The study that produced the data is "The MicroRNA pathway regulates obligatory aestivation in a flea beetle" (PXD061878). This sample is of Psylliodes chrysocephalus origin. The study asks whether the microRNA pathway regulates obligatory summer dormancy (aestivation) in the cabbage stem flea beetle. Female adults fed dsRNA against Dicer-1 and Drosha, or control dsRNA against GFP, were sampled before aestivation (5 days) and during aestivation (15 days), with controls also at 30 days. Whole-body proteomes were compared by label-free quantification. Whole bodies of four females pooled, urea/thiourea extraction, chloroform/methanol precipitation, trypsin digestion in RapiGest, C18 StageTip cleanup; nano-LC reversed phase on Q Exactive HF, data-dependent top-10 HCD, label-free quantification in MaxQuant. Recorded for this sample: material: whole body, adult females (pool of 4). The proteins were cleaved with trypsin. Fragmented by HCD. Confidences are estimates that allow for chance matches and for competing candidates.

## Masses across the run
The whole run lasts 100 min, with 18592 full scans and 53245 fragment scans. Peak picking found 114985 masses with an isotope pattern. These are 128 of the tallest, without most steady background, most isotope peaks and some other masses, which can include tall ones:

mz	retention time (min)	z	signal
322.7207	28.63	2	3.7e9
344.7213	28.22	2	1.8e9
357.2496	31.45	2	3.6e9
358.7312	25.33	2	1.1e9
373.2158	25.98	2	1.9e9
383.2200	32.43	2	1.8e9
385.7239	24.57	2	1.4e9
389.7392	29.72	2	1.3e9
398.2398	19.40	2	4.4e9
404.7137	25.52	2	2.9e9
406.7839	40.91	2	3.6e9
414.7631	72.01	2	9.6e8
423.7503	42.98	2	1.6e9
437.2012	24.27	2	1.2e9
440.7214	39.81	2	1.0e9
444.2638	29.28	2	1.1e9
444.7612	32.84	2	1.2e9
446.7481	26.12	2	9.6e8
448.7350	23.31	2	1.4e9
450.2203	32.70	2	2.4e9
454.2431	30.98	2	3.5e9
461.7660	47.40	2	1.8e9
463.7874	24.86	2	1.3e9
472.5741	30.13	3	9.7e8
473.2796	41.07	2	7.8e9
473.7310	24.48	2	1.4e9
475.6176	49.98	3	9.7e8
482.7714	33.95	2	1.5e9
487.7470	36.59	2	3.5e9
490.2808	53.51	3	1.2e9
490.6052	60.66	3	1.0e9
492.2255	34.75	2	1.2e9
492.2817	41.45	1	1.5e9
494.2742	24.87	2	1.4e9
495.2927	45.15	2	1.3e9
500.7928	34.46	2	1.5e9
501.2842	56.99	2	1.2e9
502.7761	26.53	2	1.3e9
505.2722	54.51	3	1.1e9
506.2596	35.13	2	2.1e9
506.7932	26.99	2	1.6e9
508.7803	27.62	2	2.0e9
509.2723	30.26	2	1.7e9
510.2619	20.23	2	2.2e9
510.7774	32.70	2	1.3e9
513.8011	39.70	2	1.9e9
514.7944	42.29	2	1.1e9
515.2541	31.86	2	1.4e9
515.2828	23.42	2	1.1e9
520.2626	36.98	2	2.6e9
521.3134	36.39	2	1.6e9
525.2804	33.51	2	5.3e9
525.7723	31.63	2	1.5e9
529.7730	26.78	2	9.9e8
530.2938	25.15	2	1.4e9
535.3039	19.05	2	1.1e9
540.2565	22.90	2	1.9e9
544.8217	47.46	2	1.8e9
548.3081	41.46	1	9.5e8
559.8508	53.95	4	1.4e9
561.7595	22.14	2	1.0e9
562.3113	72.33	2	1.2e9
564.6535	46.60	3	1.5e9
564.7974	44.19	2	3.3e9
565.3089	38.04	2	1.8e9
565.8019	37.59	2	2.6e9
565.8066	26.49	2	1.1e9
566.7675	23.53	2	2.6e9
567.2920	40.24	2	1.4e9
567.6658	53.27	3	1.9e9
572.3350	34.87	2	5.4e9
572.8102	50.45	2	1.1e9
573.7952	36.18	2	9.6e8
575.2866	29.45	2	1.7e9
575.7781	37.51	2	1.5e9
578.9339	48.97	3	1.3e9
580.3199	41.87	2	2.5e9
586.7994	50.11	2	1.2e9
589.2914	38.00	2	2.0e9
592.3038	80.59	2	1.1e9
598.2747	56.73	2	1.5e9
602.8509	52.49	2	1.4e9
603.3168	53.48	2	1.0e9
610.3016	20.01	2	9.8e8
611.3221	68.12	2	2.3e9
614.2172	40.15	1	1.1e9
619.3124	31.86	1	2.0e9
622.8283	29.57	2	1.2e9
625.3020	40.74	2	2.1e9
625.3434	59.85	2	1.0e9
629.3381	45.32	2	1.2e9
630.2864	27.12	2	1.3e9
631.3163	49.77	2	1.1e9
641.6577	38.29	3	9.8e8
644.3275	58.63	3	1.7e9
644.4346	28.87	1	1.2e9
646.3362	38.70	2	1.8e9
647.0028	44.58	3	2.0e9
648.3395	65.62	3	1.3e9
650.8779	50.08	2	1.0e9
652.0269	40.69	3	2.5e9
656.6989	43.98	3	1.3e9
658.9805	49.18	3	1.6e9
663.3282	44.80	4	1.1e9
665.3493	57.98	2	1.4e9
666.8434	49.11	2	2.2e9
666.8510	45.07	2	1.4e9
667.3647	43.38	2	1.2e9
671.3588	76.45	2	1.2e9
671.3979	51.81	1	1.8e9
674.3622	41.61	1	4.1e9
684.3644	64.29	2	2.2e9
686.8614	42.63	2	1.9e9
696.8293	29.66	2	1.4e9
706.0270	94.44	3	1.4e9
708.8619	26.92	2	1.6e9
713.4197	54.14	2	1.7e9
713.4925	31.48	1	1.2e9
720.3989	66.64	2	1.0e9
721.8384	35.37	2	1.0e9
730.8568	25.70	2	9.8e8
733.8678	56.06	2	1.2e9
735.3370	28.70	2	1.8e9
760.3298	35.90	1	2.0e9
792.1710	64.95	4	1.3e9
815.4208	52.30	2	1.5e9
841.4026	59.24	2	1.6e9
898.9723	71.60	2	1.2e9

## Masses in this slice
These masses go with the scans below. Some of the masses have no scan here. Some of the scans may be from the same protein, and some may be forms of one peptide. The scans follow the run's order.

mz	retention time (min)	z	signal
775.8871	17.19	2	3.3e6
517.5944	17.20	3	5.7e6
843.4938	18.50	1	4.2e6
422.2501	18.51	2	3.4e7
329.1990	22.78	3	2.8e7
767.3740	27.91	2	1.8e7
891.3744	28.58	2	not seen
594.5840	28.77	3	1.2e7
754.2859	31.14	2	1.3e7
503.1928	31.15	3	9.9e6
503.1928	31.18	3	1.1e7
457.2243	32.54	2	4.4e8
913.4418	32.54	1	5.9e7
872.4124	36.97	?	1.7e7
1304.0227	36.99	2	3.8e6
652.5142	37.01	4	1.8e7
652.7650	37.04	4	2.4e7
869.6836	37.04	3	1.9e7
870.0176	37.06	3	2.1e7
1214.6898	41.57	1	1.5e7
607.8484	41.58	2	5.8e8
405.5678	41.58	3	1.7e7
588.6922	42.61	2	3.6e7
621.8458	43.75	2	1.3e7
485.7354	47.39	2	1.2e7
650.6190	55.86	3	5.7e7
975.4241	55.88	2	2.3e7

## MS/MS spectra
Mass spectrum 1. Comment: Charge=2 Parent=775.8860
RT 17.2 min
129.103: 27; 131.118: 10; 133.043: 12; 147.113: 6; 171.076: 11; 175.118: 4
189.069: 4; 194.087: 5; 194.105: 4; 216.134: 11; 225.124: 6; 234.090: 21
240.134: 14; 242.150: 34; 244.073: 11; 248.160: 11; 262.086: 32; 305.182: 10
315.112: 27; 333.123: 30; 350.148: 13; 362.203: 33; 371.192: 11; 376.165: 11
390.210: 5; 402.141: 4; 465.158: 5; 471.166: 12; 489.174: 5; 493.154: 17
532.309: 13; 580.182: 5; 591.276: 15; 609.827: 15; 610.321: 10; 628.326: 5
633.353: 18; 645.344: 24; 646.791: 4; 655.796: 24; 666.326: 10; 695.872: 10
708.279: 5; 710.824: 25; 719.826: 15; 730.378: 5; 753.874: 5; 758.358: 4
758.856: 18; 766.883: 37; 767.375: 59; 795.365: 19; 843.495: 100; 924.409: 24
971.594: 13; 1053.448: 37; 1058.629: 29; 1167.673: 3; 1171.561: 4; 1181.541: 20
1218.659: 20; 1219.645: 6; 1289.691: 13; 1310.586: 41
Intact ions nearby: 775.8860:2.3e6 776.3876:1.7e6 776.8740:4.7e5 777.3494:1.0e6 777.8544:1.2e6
Peptide call: C(+57.02)TAC(+57.02)SKPITGIGGTK (firm)
Peak labels:
y9: 843.495
prec-NH3^2: 767.375
prec-H2O^2: 766.883
y4: 362.203
b2: 262.086
b3: 333.123
y11: 1058.629
y1-H2O: 129.103
b3-H2O: 315.112
y13^2: 645.344
a2: 234.090
y12: 1218.659
y7: 633.353
b4: 493.154
y12^2: 609.827
y13: 1289.691
y6: 532.309
y10: 971.594
a1: 133.043
int(C(+57.02)SK): 376.165
b2-H2O: 244.073
int(SK): 216.134
y2: 248.160
y14^2: 695.872
y3: 305.182
y1: 147.113
a4: 465.158
b6: 708.279
b5: 580.182
b11-H2O: 1171.561
Looks chimeric with: IQEKEEEFENTR/2 at m/z 776.37, with y1 175.118, b2 242.150, b3 371.192, y3 390.210, b5 628.326, y6 795.365, y7 924.409, y8 1053.448, y9 1181.541, y10 1310.586

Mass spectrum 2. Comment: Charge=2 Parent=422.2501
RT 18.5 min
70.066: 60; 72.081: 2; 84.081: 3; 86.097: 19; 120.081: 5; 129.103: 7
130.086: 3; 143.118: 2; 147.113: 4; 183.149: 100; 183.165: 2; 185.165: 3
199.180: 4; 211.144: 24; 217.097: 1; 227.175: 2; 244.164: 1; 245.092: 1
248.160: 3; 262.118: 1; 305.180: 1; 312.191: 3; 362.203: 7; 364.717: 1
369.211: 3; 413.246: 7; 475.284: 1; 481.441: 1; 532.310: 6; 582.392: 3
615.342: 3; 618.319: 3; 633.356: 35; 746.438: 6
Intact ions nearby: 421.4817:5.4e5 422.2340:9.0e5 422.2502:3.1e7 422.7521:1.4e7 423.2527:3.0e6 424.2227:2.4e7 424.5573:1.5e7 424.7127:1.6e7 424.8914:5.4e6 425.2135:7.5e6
Against scan 1, the neutral mass is about 707.27 Da lighter. Shared peaks include scan 1's y1, y2, y3, y4, y6 and y7.
Peptide call: PITGIGGTK (firm)
Peak labels:
a2: 183.149
imm. P: 70.066
y7: 633.356
b2: 211.144
imm. L/I: 86.097
y4: 362.203
y1-H2O: 129.103
prec-H2O^2: 413.246
y6: 532.310
y8: 746.438
y1: 147.113
y2: 248.160
b3: 312.191
y7-H2O: 615.342
y1-NH3: 130.086
b4: 369.211
imm. K-NH3: 84.081
y5: 475.284
y3: 305.180
y8-H2O^2: 364.717

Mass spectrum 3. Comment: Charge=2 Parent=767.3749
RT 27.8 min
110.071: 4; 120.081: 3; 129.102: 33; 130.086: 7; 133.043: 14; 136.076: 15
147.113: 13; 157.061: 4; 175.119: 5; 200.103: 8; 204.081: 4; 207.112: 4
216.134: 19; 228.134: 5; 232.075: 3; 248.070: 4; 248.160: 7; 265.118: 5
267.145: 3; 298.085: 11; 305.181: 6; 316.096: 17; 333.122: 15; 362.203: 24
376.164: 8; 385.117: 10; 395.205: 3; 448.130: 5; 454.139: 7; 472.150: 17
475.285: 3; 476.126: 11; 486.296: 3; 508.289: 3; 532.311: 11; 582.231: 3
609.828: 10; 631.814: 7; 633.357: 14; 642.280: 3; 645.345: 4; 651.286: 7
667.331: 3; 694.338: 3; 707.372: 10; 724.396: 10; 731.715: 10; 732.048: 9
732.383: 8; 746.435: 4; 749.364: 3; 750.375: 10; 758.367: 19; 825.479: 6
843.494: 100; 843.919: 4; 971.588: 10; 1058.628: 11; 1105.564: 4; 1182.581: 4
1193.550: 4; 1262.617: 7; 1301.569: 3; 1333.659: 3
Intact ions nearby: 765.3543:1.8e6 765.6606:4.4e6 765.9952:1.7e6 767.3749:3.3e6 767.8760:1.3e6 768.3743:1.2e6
Relative to scan 1, the neutral mass is about 17.02 Da lighter. The peaks in common include scan 1's y4, y6, y7, y9, y10, y11, y12^2 and y13^2. Moved by the same mass: scan 1's b3 to 316.096, b4 to 476.126.
Peptide call: C(+39.99)TAC(+57.02)SKPITGIGGTK (fair)
Peak labels:
y9: 843.494
y1-H2O: 129.102
y4: 362.203
prec-H2O^2: 758.367
int(SK): 216.134
b3: 316.096
int(TAC(+57.02)): 333.122
y7: 633.357
imm. C(cam): 133.043
y1: 147.113
y11: 1058.628
b4: 476.126
y6: 532.311
b3-H2O: 298.085
y12^2: 609.828
y10: 971.588
int(C(+57.02)SK): 376.164
y2: 248.160
y1-NH3: 130.086
y9-H2O: 825.479
y3: 305.181
a4: 448.130
int(GIG): 228.134
y13^2: 645.345
int(C(+57.02)S): 248.070
y8: 746.435
int(AC(+57.02)-CO): 204.081
int(AC(+57.02)): 232.075
y5: 475.285
y10^2: 486.296

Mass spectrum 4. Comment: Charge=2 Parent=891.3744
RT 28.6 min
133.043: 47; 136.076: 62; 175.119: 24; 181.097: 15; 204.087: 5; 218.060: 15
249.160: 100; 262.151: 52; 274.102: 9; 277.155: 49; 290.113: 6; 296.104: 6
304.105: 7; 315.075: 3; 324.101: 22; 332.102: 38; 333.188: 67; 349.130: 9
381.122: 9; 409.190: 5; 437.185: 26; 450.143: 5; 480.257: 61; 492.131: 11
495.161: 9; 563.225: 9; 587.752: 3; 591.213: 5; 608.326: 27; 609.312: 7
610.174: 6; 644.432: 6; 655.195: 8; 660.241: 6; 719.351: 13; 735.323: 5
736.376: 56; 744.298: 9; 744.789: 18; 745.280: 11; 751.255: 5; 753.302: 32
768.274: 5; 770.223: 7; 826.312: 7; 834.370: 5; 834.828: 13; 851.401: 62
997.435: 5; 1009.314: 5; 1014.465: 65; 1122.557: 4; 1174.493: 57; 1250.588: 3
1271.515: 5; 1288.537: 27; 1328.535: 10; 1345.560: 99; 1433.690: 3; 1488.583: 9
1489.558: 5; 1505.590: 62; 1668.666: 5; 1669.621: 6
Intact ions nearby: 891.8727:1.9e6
Peptide call: IYC(+57.02)GNC(+57.02)YDQQFASR (firm)
Peak labels:
a2: 249.160
y11: 1345.560
y3: 333.188
y8: 1014.465
y12: 1505.590
imm. Y: 136.076
y7: 851.401
y4: 480.257
y9: 1174.493
y6: 736.376
y2: 262.151
b2: 277.155
imm. C(cam): 133.043
int(C(+57.02)GN): 332.102
y12^2: 753.302
y10: 1288.537
b3: 437.185
y1: 175.119
int(YC(+57.02)): 324.101
y12-NH3^2: 744.789
int(C(+57.02)G): 218.060
y13^2: 834.828
y6-NH3: 719.351
int(C(+57.02)GNC(+57.02)): 492.131
y11-NH3: 1328.535
y12-H2O^2: 744.298
int(YC(+57.02)G): 381.122
y13-NH3^2: 826.312
y13: 1668.666
y8-NH3: 997.435
b6-NH3: 751.255
a3: 409.190
b6: 768.274
y7-NH3: 834.370
y10-NH3: 1271.515
y9^2: 587.752

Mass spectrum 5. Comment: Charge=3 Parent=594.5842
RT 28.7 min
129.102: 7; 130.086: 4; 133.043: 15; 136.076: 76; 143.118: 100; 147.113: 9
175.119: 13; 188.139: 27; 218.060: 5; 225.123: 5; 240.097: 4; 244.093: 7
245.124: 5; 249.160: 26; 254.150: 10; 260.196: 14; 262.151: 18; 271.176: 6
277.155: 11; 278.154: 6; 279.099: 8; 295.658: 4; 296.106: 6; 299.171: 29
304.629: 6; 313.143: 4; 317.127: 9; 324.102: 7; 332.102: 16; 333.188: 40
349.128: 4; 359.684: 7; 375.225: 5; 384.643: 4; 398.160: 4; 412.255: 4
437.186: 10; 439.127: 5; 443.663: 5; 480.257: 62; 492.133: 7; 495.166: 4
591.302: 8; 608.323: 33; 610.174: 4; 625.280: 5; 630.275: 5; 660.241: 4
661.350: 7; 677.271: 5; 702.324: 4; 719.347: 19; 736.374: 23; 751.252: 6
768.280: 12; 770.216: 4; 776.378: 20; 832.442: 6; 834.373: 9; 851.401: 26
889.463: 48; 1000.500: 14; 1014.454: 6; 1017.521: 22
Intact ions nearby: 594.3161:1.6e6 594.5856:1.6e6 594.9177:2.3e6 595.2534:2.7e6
The same neutral mass as scan 4, in a different charge state and at about the same time. The peaks in common include that scan's b3, b6, y1, y2, y3, y4, y6 and y7.
Peptide call: IYC(+57.02)GNC(+57.02)YDQQFASR (firm)
Peak labels:
imm. Y: 136.076
y4: 480.257
y3: 333.188
a2: 249.160
y7: 851.401
y6: 736.374
y6-NH3: 719.347
y2: 262.151
int(C(+57.02)GN): 332.102
imm. C(cam): 133.043
y1: 175.119
b6: 768.280
b2: 277.155
b3: 437.186
y7-NH3: 834.373
int(YD): 279.099
int(DQ): 244.093
int(C(+57.02)GNC(+57.02)): 492.133
int(YC(+57.02)): 324.102
y6-H2O^2: 359.684
int(YC(+57.02)-CO): 296.106
b6-NH3: 751.252
y2-NH3: 245.124
int(C(+57.02)YD): 439.127
int(C(+57.02)G): 218.060
y5-H2O^2: 295.658
int(YC(+57.02)GN): 495.166

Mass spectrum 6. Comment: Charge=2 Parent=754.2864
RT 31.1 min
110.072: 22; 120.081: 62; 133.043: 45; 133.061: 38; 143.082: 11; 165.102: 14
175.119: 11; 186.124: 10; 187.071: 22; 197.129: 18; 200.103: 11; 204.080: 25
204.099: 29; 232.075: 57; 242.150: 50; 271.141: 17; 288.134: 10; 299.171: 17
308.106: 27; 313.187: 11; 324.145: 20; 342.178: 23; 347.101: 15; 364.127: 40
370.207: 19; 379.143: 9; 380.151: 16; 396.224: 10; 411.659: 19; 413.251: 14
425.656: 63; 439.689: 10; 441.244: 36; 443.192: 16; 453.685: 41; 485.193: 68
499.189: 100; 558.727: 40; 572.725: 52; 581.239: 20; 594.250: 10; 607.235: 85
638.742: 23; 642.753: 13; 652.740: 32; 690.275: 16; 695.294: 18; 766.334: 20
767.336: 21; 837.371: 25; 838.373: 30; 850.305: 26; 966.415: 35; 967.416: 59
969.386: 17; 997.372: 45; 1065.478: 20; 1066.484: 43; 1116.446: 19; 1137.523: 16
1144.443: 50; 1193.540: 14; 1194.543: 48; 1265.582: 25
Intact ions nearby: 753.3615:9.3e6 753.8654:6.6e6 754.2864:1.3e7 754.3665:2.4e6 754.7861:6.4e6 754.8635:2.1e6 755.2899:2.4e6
Peptide call: HWHNDC(+57.02)FFC(+57.02)AN (firm)
Peak labels:
b7^2: 499.189
b6^2: 425.656
imm. F: 120.081
b8^2: 572.725
b8: 1144.443
imm. C(cam): 133.043
b7: 997.372
y3: 364.127
y1: 133.061
b9^2: 652.740
y2: 204.099
b6: 850.305
imm. H: 110.072
y2-NH3: 187.071
b2: 324.145
a8: 1116.446
b5: 690.275
b3-H2O: 443.192
y3-NH3: 347.101
int(FC(+57.02)A): 379.143

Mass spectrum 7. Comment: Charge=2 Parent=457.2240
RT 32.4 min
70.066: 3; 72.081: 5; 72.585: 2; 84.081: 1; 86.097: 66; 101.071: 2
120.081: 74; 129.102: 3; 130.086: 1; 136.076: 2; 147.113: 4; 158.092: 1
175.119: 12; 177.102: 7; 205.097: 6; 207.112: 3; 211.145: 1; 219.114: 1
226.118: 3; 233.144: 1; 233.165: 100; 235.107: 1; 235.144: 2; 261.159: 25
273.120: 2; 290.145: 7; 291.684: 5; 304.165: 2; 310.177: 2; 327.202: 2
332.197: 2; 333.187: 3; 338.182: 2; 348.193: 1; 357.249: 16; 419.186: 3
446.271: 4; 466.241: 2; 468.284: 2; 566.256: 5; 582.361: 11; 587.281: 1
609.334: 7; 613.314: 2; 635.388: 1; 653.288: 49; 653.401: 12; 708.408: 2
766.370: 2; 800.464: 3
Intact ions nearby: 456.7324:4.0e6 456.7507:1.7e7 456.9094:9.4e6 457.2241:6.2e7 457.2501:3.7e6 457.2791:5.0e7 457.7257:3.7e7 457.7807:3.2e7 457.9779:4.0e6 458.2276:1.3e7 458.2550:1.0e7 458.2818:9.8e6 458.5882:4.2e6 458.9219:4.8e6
Peptide call: FISFEDR (firm)
Peak labels:
a2: 233.165
imm. F: 120.081
imm. L/I: 86.097
y5: 653.288
b2: 261.159
y1: 175.119
y2: 290.145
y4: 566.256
y3: 419.186
int(SF-CO): 207.112
y6: 766.370
y2-NH3: 273.120
y1-NH3: 158.092
int(SF): 235.107
b3: 348.193
Looks chimeric with: LFAPQPLK/2 at m/z 457.28, with y1 147.113, b3 332.197, y3 357.249, y5 582.361, y6 653.401, y7 800.464

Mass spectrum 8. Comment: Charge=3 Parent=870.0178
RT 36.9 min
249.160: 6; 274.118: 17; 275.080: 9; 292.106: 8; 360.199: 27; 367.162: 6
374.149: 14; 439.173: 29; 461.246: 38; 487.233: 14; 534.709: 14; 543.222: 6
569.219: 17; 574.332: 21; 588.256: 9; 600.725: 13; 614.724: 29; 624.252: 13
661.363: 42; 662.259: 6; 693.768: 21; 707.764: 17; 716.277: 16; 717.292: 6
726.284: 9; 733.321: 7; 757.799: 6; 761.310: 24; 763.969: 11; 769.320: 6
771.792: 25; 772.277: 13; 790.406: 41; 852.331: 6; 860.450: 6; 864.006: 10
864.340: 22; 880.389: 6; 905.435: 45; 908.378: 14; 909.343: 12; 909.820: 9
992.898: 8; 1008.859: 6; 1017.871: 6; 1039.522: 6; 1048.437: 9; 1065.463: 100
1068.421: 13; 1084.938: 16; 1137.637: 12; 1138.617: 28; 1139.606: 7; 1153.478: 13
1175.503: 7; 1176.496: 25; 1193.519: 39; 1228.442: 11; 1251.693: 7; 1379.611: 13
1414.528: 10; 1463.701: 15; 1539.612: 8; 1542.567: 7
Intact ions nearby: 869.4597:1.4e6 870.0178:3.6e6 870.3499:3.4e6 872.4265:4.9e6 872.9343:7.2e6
Peptide call: DWHGQHFC(+57.02)C(+57.02)WQC(+57.02)DESLTGQR at M+1 (firm)
Peak labels:
y9: 1065.463
y8: 905.435
y6: 661.363
y7: 790.406
y10: 1193.519
y4: 461.246
b3: 439.173
b9^2: 614.724
y3: 360.199
b11^2: 771.792
y10-NH3: 1176.496
b6: 761.310
prec-NH3^3 13C: 864.340
y5: 574.332
b10^2: 707.764
a2: 274.118
y17^2: 1084.938
b8^2: 534.709
b7: 908.378
y18^2: 1153.478
b5: 624.252
y11: 1379.611
b9: 1228.442
prec-NH3^3: 864.006
b10: 1414.528
y10-H2O^2: 588.256
y9-NH3: 1048.437
y10-H2O: 1175.503
b11: 1542.567
a6: 733.321
y18^3: 769.320
a7: 880.389

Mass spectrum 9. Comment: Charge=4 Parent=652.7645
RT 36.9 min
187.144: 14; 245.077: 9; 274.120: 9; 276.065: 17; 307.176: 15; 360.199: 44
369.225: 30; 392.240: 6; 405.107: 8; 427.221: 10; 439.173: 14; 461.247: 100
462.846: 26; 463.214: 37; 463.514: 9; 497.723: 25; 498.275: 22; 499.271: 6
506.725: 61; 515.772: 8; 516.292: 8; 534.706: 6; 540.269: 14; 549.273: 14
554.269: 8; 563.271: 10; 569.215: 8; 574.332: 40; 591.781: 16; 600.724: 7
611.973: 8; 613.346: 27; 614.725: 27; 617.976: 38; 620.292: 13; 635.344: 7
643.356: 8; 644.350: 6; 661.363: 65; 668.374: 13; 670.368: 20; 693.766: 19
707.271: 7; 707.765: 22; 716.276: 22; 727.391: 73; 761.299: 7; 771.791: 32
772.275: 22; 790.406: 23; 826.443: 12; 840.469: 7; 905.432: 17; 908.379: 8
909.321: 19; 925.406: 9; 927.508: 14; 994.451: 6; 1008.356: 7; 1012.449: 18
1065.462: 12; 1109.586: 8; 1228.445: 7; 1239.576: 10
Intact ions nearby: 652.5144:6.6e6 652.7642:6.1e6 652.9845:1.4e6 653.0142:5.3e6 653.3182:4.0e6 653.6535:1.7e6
Peptide call: DWHGQHFC(+57.02)C(+57.02)WQC(+57.02)DESLTGQR at M+1 (firm)
Peak labels:
y4: 461.247
y6: 661.363
y3: 360.199
y5: 574.332
b11^2: 771.791
b9^2: 614.725
y7: 790.406
b16^3: 716.276
b10^2: 707.765
b13^2: 909.321
int(C(+57.02)D): 276.065
y8: 905.432
b3: 439.173
y9: 1065.462
int(DE): 245.077
a2: 274.120
b7: 908.379
int(C(+57.02)DE): 405.107
y6-H2O: 643.356
b9: 1228.445
b15-H2O^2: 1008.356
b8^2: 534.706

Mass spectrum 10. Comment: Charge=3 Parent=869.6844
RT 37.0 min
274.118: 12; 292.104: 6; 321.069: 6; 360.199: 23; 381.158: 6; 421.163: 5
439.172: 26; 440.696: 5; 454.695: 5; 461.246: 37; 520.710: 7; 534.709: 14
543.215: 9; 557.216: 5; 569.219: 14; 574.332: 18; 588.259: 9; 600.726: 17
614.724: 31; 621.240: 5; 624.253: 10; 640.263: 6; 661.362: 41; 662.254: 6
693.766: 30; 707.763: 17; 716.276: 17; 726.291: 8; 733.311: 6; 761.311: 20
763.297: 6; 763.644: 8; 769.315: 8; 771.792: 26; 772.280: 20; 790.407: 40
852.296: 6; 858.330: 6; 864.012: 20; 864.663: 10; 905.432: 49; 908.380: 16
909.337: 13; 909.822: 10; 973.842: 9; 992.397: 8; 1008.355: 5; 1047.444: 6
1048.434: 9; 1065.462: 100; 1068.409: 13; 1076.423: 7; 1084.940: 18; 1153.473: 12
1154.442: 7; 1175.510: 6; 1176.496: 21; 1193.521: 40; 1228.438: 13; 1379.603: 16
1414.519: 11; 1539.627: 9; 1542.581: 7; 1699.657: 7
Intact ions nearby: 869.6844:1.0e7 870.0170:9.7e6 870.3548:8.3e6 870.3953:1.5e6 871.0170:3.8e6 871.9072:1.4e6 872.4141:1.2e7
Peptide call: DWHGQHFC(+57.02)C(+57.02)WQC(+57.02)DESLTGQR (firm)
Peak labels:
y9: 1065.462
y8: 905.432
y6: 661.362
y10: 1193.521
y7: 790.407
y4: 461.246
b9^2: 614.724
b3: 439.172
b11^2: 771.792
y3: 360.199
y10-NH3: 1176.496
b6: 761.311
prec-NH3^3: 864.012
y17^2: 1084.940
y5: 574.332
b10^2: 707.763
b7: 908.380
y11: 1379.603
b8^2: 534.709
b8: 1068.409
b9: 1228.438
y18^2: 1153.473
a2: 274.118
b10: 1414.519
b5: 624.253
y12: 1539.627
b14^2: 973.842
y10-H2O^2: 588.259
y9-NH3: 1048.434
y15^2: 992.397
y18^3: 769.315
b11: 1542.581
y13: 1699.657
y17-NH3^2: 1076.423
b6^2: 381.158
a6: 733.311
int(C(+57.02)C(+57.02)): 321.069
y10-H2O: 1175.510
y9-H2O: 1047.444
b3-H2O: 421.163
b7^2: 454.695
b15-H2O^2: 1008.355

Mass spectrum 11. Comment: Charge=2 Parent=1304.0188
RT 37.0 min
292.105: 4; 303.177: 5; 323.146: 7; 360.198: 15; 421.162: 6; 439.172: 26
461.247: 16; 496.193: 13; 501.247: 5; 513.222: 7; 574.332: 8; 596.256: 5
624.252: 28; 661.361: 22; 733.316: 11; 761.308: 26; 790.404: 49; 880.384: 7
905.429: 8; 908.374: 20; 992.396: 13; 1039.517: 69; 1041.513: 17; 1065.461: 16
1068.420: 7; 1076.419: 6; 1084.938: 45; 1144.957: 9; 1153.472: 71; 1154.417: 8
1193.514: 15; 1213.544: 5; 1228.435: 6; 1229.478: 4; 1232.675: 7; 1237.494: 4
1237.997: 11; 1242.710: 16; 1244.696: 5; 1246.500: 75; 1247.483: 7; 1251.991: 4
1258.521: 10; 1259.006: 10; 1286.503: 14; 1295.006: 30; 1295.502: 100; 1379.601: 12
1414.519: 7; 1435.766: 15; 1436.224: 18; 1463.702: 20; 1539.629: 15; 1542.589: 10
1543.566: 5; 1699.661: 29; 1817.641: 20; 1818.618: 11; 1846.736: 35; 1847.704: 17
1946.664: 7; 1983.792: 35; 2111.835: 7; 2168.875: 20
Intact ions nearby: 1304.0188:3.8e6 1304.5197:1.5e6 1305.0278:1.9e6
The same neutral mass as scan 10, at another charge and at about the same time. The peaks in common include scan 10's y9, y10, y11, y12, y13, y15^2, y17^2 and y18^2.
Peptide call: DWHGQHFC(+57.02)C(+57.02)WQC(+57.02)DESLTGQR (firm)
Peak labels:
prec-NH3^2: 1295.502
y19^2: 1246.500
y18^2: 1153.472
y7: 790.404
y17^2: 1084.938
y14: 1846.736
y15: 1983.792
prec-H2O^2: 1295.006
y13: 1699.661
b5: 624.252
b6: 761.308
b3: 439.172
y6: 661.361
b13: 1817.641
b7: 908.374
y17: 2168.875
y4: 461.247
y9: 1065.461
y12: 1539.629
y10: 1193.514
y3: 360.198
b4: 496.193
y15^2: 992.396
y11: 1379.601
y19-NH3^2: 1237.997
a6: 733.316
b11: 1542.589
y18-NH3^2: 1144.957
y5: 574.332
y8: 905.429
b8: 1068.420
b10: 1414.519
int(HGQ): 323.146
b14: 1946.664
a7: 880.384
y16: 2111.835
b3-H2O: 421.162
b9: 1228.435
y17-NH3^2: 1076.419
a5: 596.256
y2: 303.177
y19-H2O^2: 1237.494

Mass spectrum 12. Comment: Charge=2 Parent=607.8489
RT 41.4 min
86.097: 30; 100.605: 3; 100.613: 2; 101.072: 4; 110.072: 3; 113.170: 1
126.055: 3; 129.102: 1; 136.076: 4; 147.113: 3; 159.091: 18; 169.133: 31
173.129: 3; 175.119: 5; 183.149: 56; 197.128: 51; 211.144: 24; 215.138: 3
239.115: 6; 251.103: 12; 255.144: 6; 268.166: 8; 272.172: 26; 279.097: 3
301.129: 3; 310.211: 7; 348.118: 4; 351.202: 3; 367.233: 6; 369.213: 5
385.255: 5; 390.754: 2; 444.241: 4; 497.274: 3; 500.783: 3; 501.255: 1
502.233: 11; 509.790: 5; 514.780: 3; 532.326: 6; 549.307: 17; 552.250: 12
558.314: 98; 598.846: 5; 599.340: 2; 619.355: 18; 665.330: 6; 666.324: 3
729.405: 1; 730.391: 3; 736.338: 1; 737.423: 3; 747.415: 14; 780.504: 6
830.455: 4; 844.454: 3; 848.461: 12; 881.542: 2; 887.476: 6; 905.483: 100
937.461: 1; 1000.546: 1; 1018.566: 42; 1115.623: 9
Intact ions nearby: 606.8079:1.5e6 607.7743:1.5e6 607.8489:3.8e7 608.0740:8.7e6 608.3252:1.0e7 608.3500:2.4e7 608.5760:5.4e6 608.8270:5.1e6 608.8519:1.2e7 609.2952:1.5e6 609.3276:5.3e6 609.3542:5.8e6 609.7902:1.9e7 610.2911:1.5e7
Peptide call: VPIGTQSFIPR (firm)
Peak labels:
y8: 905.483
y10^2: 558.314
int(PI-CO): 183.149
b2: 197.128
y9: 1018.566
a2: 169.133
imm. L/I: 86.097
y2: 272.172
int(PI): 211.144
y5: 619.355
y10-H2O^2: 549.307
y6: 747.415
y7: 848.461
y10: 1115.623
int(PIG): 268.166
b3: 310.211
y4: 532.326
y2-NH3: 255.144
y8-H2O: 887.476
b4: 367.233
y9^2: 509.790
y3: 385.255
int(PIGT): 369.213
prec-H2O^2: 598.846
y1: 175.119
y8-H2O^2: 444.241
imm. Q: 101.072
y9-H2O^2: 500.783
int(PIGTQ): 497.274
y6-NH3: 730.391
prec-NH3^2: 599.340
y6-H2O: 729.405

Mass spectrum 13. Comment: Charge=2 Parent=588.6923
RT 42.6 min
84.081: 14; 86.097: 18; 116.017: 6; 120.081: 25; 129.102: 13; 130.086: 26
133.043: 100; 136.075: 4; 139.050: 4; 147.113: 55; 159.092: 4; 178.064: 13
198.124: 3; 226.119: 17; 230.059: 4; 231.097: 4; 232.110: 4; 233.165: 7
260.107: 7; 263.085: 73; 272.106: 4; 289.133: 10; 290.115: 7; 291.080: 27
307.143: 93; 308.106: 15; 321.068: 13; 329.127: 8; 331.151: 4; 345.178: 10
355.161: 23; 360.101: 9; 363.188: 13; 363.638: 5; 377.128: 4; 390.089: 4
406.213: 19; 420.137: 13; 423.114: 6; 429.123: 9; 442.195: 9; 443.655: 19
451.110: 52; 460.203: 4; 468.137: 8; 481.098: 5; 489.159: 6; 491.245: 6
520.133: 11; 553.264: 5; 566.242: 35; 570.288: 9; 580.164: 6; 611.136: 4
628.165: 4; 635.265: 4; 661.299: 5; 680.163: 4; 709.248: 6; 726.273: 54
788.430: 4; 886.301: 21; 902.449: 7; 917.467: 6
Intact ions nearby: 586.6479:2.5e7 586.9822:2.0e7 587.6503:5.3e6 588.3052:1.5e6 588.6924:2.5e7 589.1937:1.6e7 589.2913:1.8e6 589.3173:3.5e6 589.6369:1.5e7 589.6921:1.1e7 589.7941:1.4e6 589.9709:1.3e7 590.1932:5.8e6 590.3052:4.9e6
Peptide call: C(+39.99)FC(+57.02)C(+57.02)C(+57.02)VC(+57.02)K (fair)
Peak labels:
imm. C(cam): 133.043
y2: 307.143
a2: 263.085
y1: 147.113
y5: 726.273
b3: 451.110
y4: 566.242
b2: 291.080
y1-NH3: 130.086
imm. F: 120.081
y6: 886.301
y3: 406.213
y6^2: 443.655
int(FC(+57.02)): 308.106
imm. K-NH3: 84.081
y1-H2O: 129.102
int(C(+57.02)C(+57.02)V): 420.137
int(C(+57.02)C(+57.02)): 321.068
y2-H2O: 289.133
int(FC(+57.02)C(+57.02)): 468.137
int(C(+57.02)V): 260.107
y2-NH3: 290.115
y5-NH3: 709.248
a1: 116.017
a3: 423.114
int(C(+57.02)C(+57.02)C(+57.02)V): 580.164
y5^2: 363.638
int(C(+57.02)C(+57.02)C(+57.02)): 481.098
int(FC(+57.02)C(+57.02)C(+57.02)): 628.165
int(C(+57.02)V-CO): 232.110
b4: 611.136

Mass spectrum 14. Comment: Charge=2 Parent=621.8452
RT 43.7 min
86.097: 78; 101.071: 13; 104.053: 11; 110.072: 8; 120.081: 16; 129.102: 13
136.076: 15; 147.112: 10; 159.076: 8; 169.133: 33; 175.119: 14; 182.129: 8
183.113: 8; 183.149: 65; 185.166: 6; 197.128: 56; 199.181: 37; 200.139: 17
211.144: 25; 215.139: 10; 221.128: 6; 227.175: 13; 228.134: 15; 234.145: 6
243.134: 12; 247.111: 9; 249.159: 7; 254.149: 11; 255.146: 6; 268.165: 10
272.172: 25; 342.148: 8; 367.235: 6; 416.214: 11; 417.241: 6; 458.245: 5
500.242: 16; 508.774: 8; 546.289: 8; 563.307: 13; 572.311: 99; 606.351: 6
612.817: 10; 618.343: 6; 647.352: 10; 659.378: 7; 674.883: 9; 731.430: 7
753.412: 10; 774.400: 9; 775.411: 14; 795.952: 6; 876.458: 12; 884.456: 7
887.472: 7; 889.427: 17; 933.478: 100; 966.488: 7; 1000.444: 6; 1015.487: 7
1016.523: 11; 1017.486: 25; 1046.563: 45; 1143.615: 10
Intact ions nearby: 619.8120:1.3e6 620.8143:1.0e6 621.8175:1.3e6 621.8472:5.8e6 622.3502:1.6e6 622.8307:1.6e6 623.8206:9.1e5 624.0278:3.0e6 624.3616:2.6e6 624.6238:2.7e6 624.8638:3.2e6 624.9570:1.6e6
Compared with scan 12, the neutral mass is about 27.99 Da heavier. Shared peaks include that scan's b2, b4, y1 and y2. Moved by the same mass: scan 12's y5 to 647.352, y6 to 775.411, y7 to 876.458, y8 to 933.478, y9 to 1046.563.
Peptide call: VPIGTQS(+27.99)FIPR (good)
Peak labels:
y8: 933.478
y10^2: 572.311
imm. L/I: 86.097
int(PI-CO): 183.149
b2: 197.128
y9: 1046.563
a2: 169.133
y2: 272.172
int(PI): 211.144
imm. F: 120.081
y1: 175.119
y6: 775.411
y10-H2O^2: 563.307
imm. Q: 101.071
y7: 876.458
y5: 647.352
y10: 1143.615
int(PIG): 268.165
int(GT): 159.076
b4: 367.235
y2-NH3: 255.146

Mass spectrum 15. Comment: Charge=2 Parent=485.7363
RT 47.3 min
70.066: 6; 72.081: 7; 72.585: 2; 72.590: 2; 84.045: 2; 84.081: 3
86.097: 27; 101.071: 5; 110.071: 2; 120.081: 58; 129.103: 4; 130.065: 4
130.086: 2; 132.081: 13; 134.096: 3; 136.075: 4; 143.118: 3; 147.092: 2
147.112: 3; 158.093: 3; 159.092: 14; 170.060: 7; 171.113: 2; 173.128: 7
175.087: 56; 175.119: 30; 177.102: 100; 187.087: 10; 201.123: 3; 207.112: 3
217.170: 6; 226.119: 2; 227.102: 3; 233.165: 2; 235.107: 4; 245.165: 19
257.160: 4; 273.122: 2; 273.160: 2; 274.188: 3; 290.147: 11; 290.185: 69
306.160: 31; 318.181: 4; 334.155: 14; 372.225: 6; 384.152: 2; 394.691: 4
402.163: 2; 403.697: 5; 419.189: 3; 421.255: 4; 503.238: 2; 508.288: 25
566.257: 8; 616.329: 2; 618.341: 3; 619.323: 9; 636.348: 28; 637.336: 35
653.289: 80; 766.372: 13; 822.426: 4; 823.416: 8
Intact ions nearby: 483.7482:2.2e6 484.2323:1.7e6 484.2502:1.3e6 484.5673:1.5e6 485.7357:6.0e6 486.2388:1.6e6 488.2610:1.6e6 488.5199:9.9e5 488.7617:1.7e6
Against scan 7, the neutral mass is about 57.02 Da heavier. The peaks in common include scan 7's y1, y2, y3, y4, y5 and y6. Shifted by that mass: that scan's b2 to 318.181.
Peptide call: (+57.02)-FISFEDR (good)
Peak labels:
a1: 177.102
y5: 653.289
a2: 290.185
imm. F: 120.081
y1: 175.119
imm. L/I: 86.097
y6: 766.372
y2: 290.147
y4: 566.257
int(IS-CO): 173.128
b2: 318.181
int(SF): 235.107
y1-NH3: 158.093
int(SF-CO): 207.112
int(IS): 201.123
y3: 419.189
y2-NH3: 273.122
imm. E-H2O: 84.045
y3-NH3: 402.163

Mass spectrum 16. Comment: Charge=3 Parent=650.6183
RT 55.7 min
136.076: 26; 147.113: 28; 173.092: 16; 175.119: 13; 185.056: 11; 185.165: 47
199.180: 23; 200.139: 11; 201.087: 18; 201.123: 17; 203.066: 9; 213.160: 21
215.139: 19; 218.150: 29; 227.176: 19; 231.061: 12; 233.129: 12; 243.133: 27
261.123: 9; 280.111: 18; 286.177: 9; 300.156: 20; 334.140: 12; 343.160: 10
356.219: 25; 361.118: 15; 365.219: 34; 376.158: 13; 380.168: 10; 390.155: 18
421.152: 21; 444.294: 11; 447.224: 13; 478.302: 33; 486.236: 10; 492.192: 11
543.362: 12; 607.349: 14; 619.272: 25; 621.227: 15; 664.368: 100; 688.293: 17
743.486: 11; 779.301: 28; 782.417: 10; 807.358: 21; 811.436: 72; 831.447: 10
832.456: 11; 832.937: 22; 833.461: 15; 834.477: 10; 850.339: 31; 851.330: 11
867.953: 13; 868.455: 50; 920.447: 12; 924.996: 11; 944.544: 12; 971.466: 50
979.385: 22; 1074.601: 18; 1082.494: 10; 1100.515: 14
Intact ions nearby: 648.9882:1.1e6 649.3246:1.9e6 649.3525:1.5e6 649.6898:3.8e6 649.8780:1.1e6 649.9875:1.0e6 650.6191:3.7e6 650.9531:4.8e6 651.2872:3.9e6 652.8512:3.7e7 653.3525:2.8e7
Peptide call: DDKPYC(+57.02)AEC(+57.02)FGELFAK (firm)
Peak labels:
y6: 664.368
y7: 811.436
y8: 971.466
y3: 365.219
y4: 478.302
b7: 850.339
y2: 218.150
b6: 779.301
y1: 147.113
int(EL): 243.133
imm. Y: 136.076
b5: 619.272
b8: 979.385
int(PYC(+57.02)): 421.152
int(GEL): 300.156
int(EL-CO): 215.139
b6^2: 390.155
int(AE): 201.087
y2-NH3: 201.123
int(AE-CO): 173.092
int(C(+57.02)AE): 361.118
y5: 607.349
y9: 1100.515
int(FGEL): 447.224
b2: 231.061
int(PY-CO): 233.129
int(FGE): 334.140
int(PYC(+57.02)A): 492.192
y2-H2O: 200.139
y8^2: 486.236
y9-H2O: 1082.494
int(PY): 261.123
a2: 203.066

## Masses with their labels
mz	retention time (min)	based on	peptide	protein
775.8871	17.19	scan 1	C(+57.02)TAC(+57.02)SKPITGIGGTK	Four and a half LIM domains protein 2 (A0A9P0GF47)
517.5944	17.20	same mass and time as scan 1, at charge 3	C(+57.02)TAC(+57.02)SKPITGIGGTK	Four and a half LIM domains protein 2 (A0A9P0GF47)
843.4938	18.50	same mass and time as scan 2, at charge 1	PITGIGGTK	Four and a half LIM domains protein 2 (A0A9P0GF47)
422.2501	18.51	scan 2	PITGIGGTK	Four and a half LIM domains protein 2 (A0A9P0GF47)
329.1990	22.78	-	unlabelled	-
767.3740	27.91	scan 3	C(+39.99)TAC(+57.02)SKPITGIGGTK (uncertain)	Four and a half LIM domains protein 2 (A0A9P0GF47), if the peptide is right
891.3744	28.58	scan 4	IYC(+57.02)GNC(+57.02)YDQQFASR	Four and a half LIM domains protein 2 (A0A9P0GF47)
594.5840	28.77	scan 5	IYC(+57.02)GNC(+57.02)YDQQFASR	Four and a half LIM domains protein 2 (A0A9P0GF47)
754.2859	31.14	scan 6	HWHNDC(+57.02)FFC(+57.02)AN	Four and a half LIM domains protein 2 (A0A9P0GF47)
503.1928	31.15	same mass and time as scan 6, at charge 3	HWHNDC(+57.02)FFC(+57.02)AN	Four and a half LIM domains protein 2 (A0A9P0GF47)
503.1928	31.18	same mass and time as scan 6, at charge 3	HWHNDC(+57.02)FFC(+57.02)AN	Four and a half LIM domains protein 2 (A0A9P0GF47)
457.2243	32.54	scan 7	FISFEDR	Four and a half LIM domains protein 2 (A0A9P0GF47)
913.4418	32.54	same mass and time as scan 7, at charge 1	FISFEDR	Four and a half LIM domains protein 2 (A0A9P0GF47)
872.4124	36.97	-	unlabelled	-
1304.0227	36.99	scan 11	DWHGQHFC(+57.02)C(+57.02)WQC(+57.02)DESLTGQR	Four and a half LIM domains protein 2 (A0A9P0GF47)
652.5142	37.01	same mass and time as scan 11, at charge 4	DWHGQHFC(+57.02)C(+57.02)WQC(+57.02)DESLTGQR	Four and a half LIM domains protein 2 (A0A9P0GF47)
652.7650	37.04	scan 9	DWHGQHFC(+57.02)C(+57.02)WQC(+57.02)DESLTGQR at M+1	Four and a half LIM domains protein 2 (A0A9P0GF47)
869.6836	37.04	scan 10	DWHGQHFC(+57.02)C(+57.02)WQC(+57.02)DESLTGQR	Four and a half LIM domains protein 2 (A0A9P0GF47)
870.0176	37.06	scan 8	DWHGQHFC(+57.02)C(+57.02)WQC(+57.02)DESLTGQR at M+1	Four and a half LIM domains protein 2 (A0A9P0GF47)
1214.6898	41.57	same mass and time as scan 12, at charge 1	VPIGTQSFIPR	Four and a half LIM domains protein 2 (A0A9P0GF47)
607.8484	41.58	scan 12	VPIGTQSFIPR	Four and a half LIM domains protein 2 (A0A9P0GF47)
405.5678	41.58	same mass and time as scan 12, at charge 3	VPIGTQSFIPR	Four and a half LIM domains protein 2 (A0A9P0GF47)
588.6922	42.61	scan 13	C(+39.99)FC(+57.02)C(+57.02)C(+57.02)VC(+57.02)K (uncertain)	Four and a half LIM domains protein 2 (A0A9P0GF47), if the peptide is right
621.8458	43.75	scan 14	VPIGTQS(+27.99)FIPR	Four and a half LIM domains protein 2 (A0A9P0GF47)
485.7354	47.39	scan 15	(+57.02)-FISFEDR	Four and a half LIM domains protein 2 (A0A9P0GF47)
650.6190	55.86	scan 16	DDKPYC(+57.02)AEC(+57.02)FGELFAK	Four and a half LIM domains protein 2 (A0A9P0GF47)
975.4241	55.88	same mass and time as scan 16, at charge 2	DDKPYC(+57.02)AEC(+57.02)FGELFAK	Four and a half LIM domains protein 2 (A0A9P0GF47)

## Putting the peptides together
- Scans 1, 2, 4, 5, 6, 7, 8, 9, 10, 11, 12, 14, 15 and 16: 8 peptides of Four and a half LIM domains protein 2 (PSYICH_LOCUS9701, A0A9P0GF47). These scans cover residues 141-160, 229-242, 276-286, 346-361 and 363-395 of its 423 residues. Scans 3 and 13 may belong here too.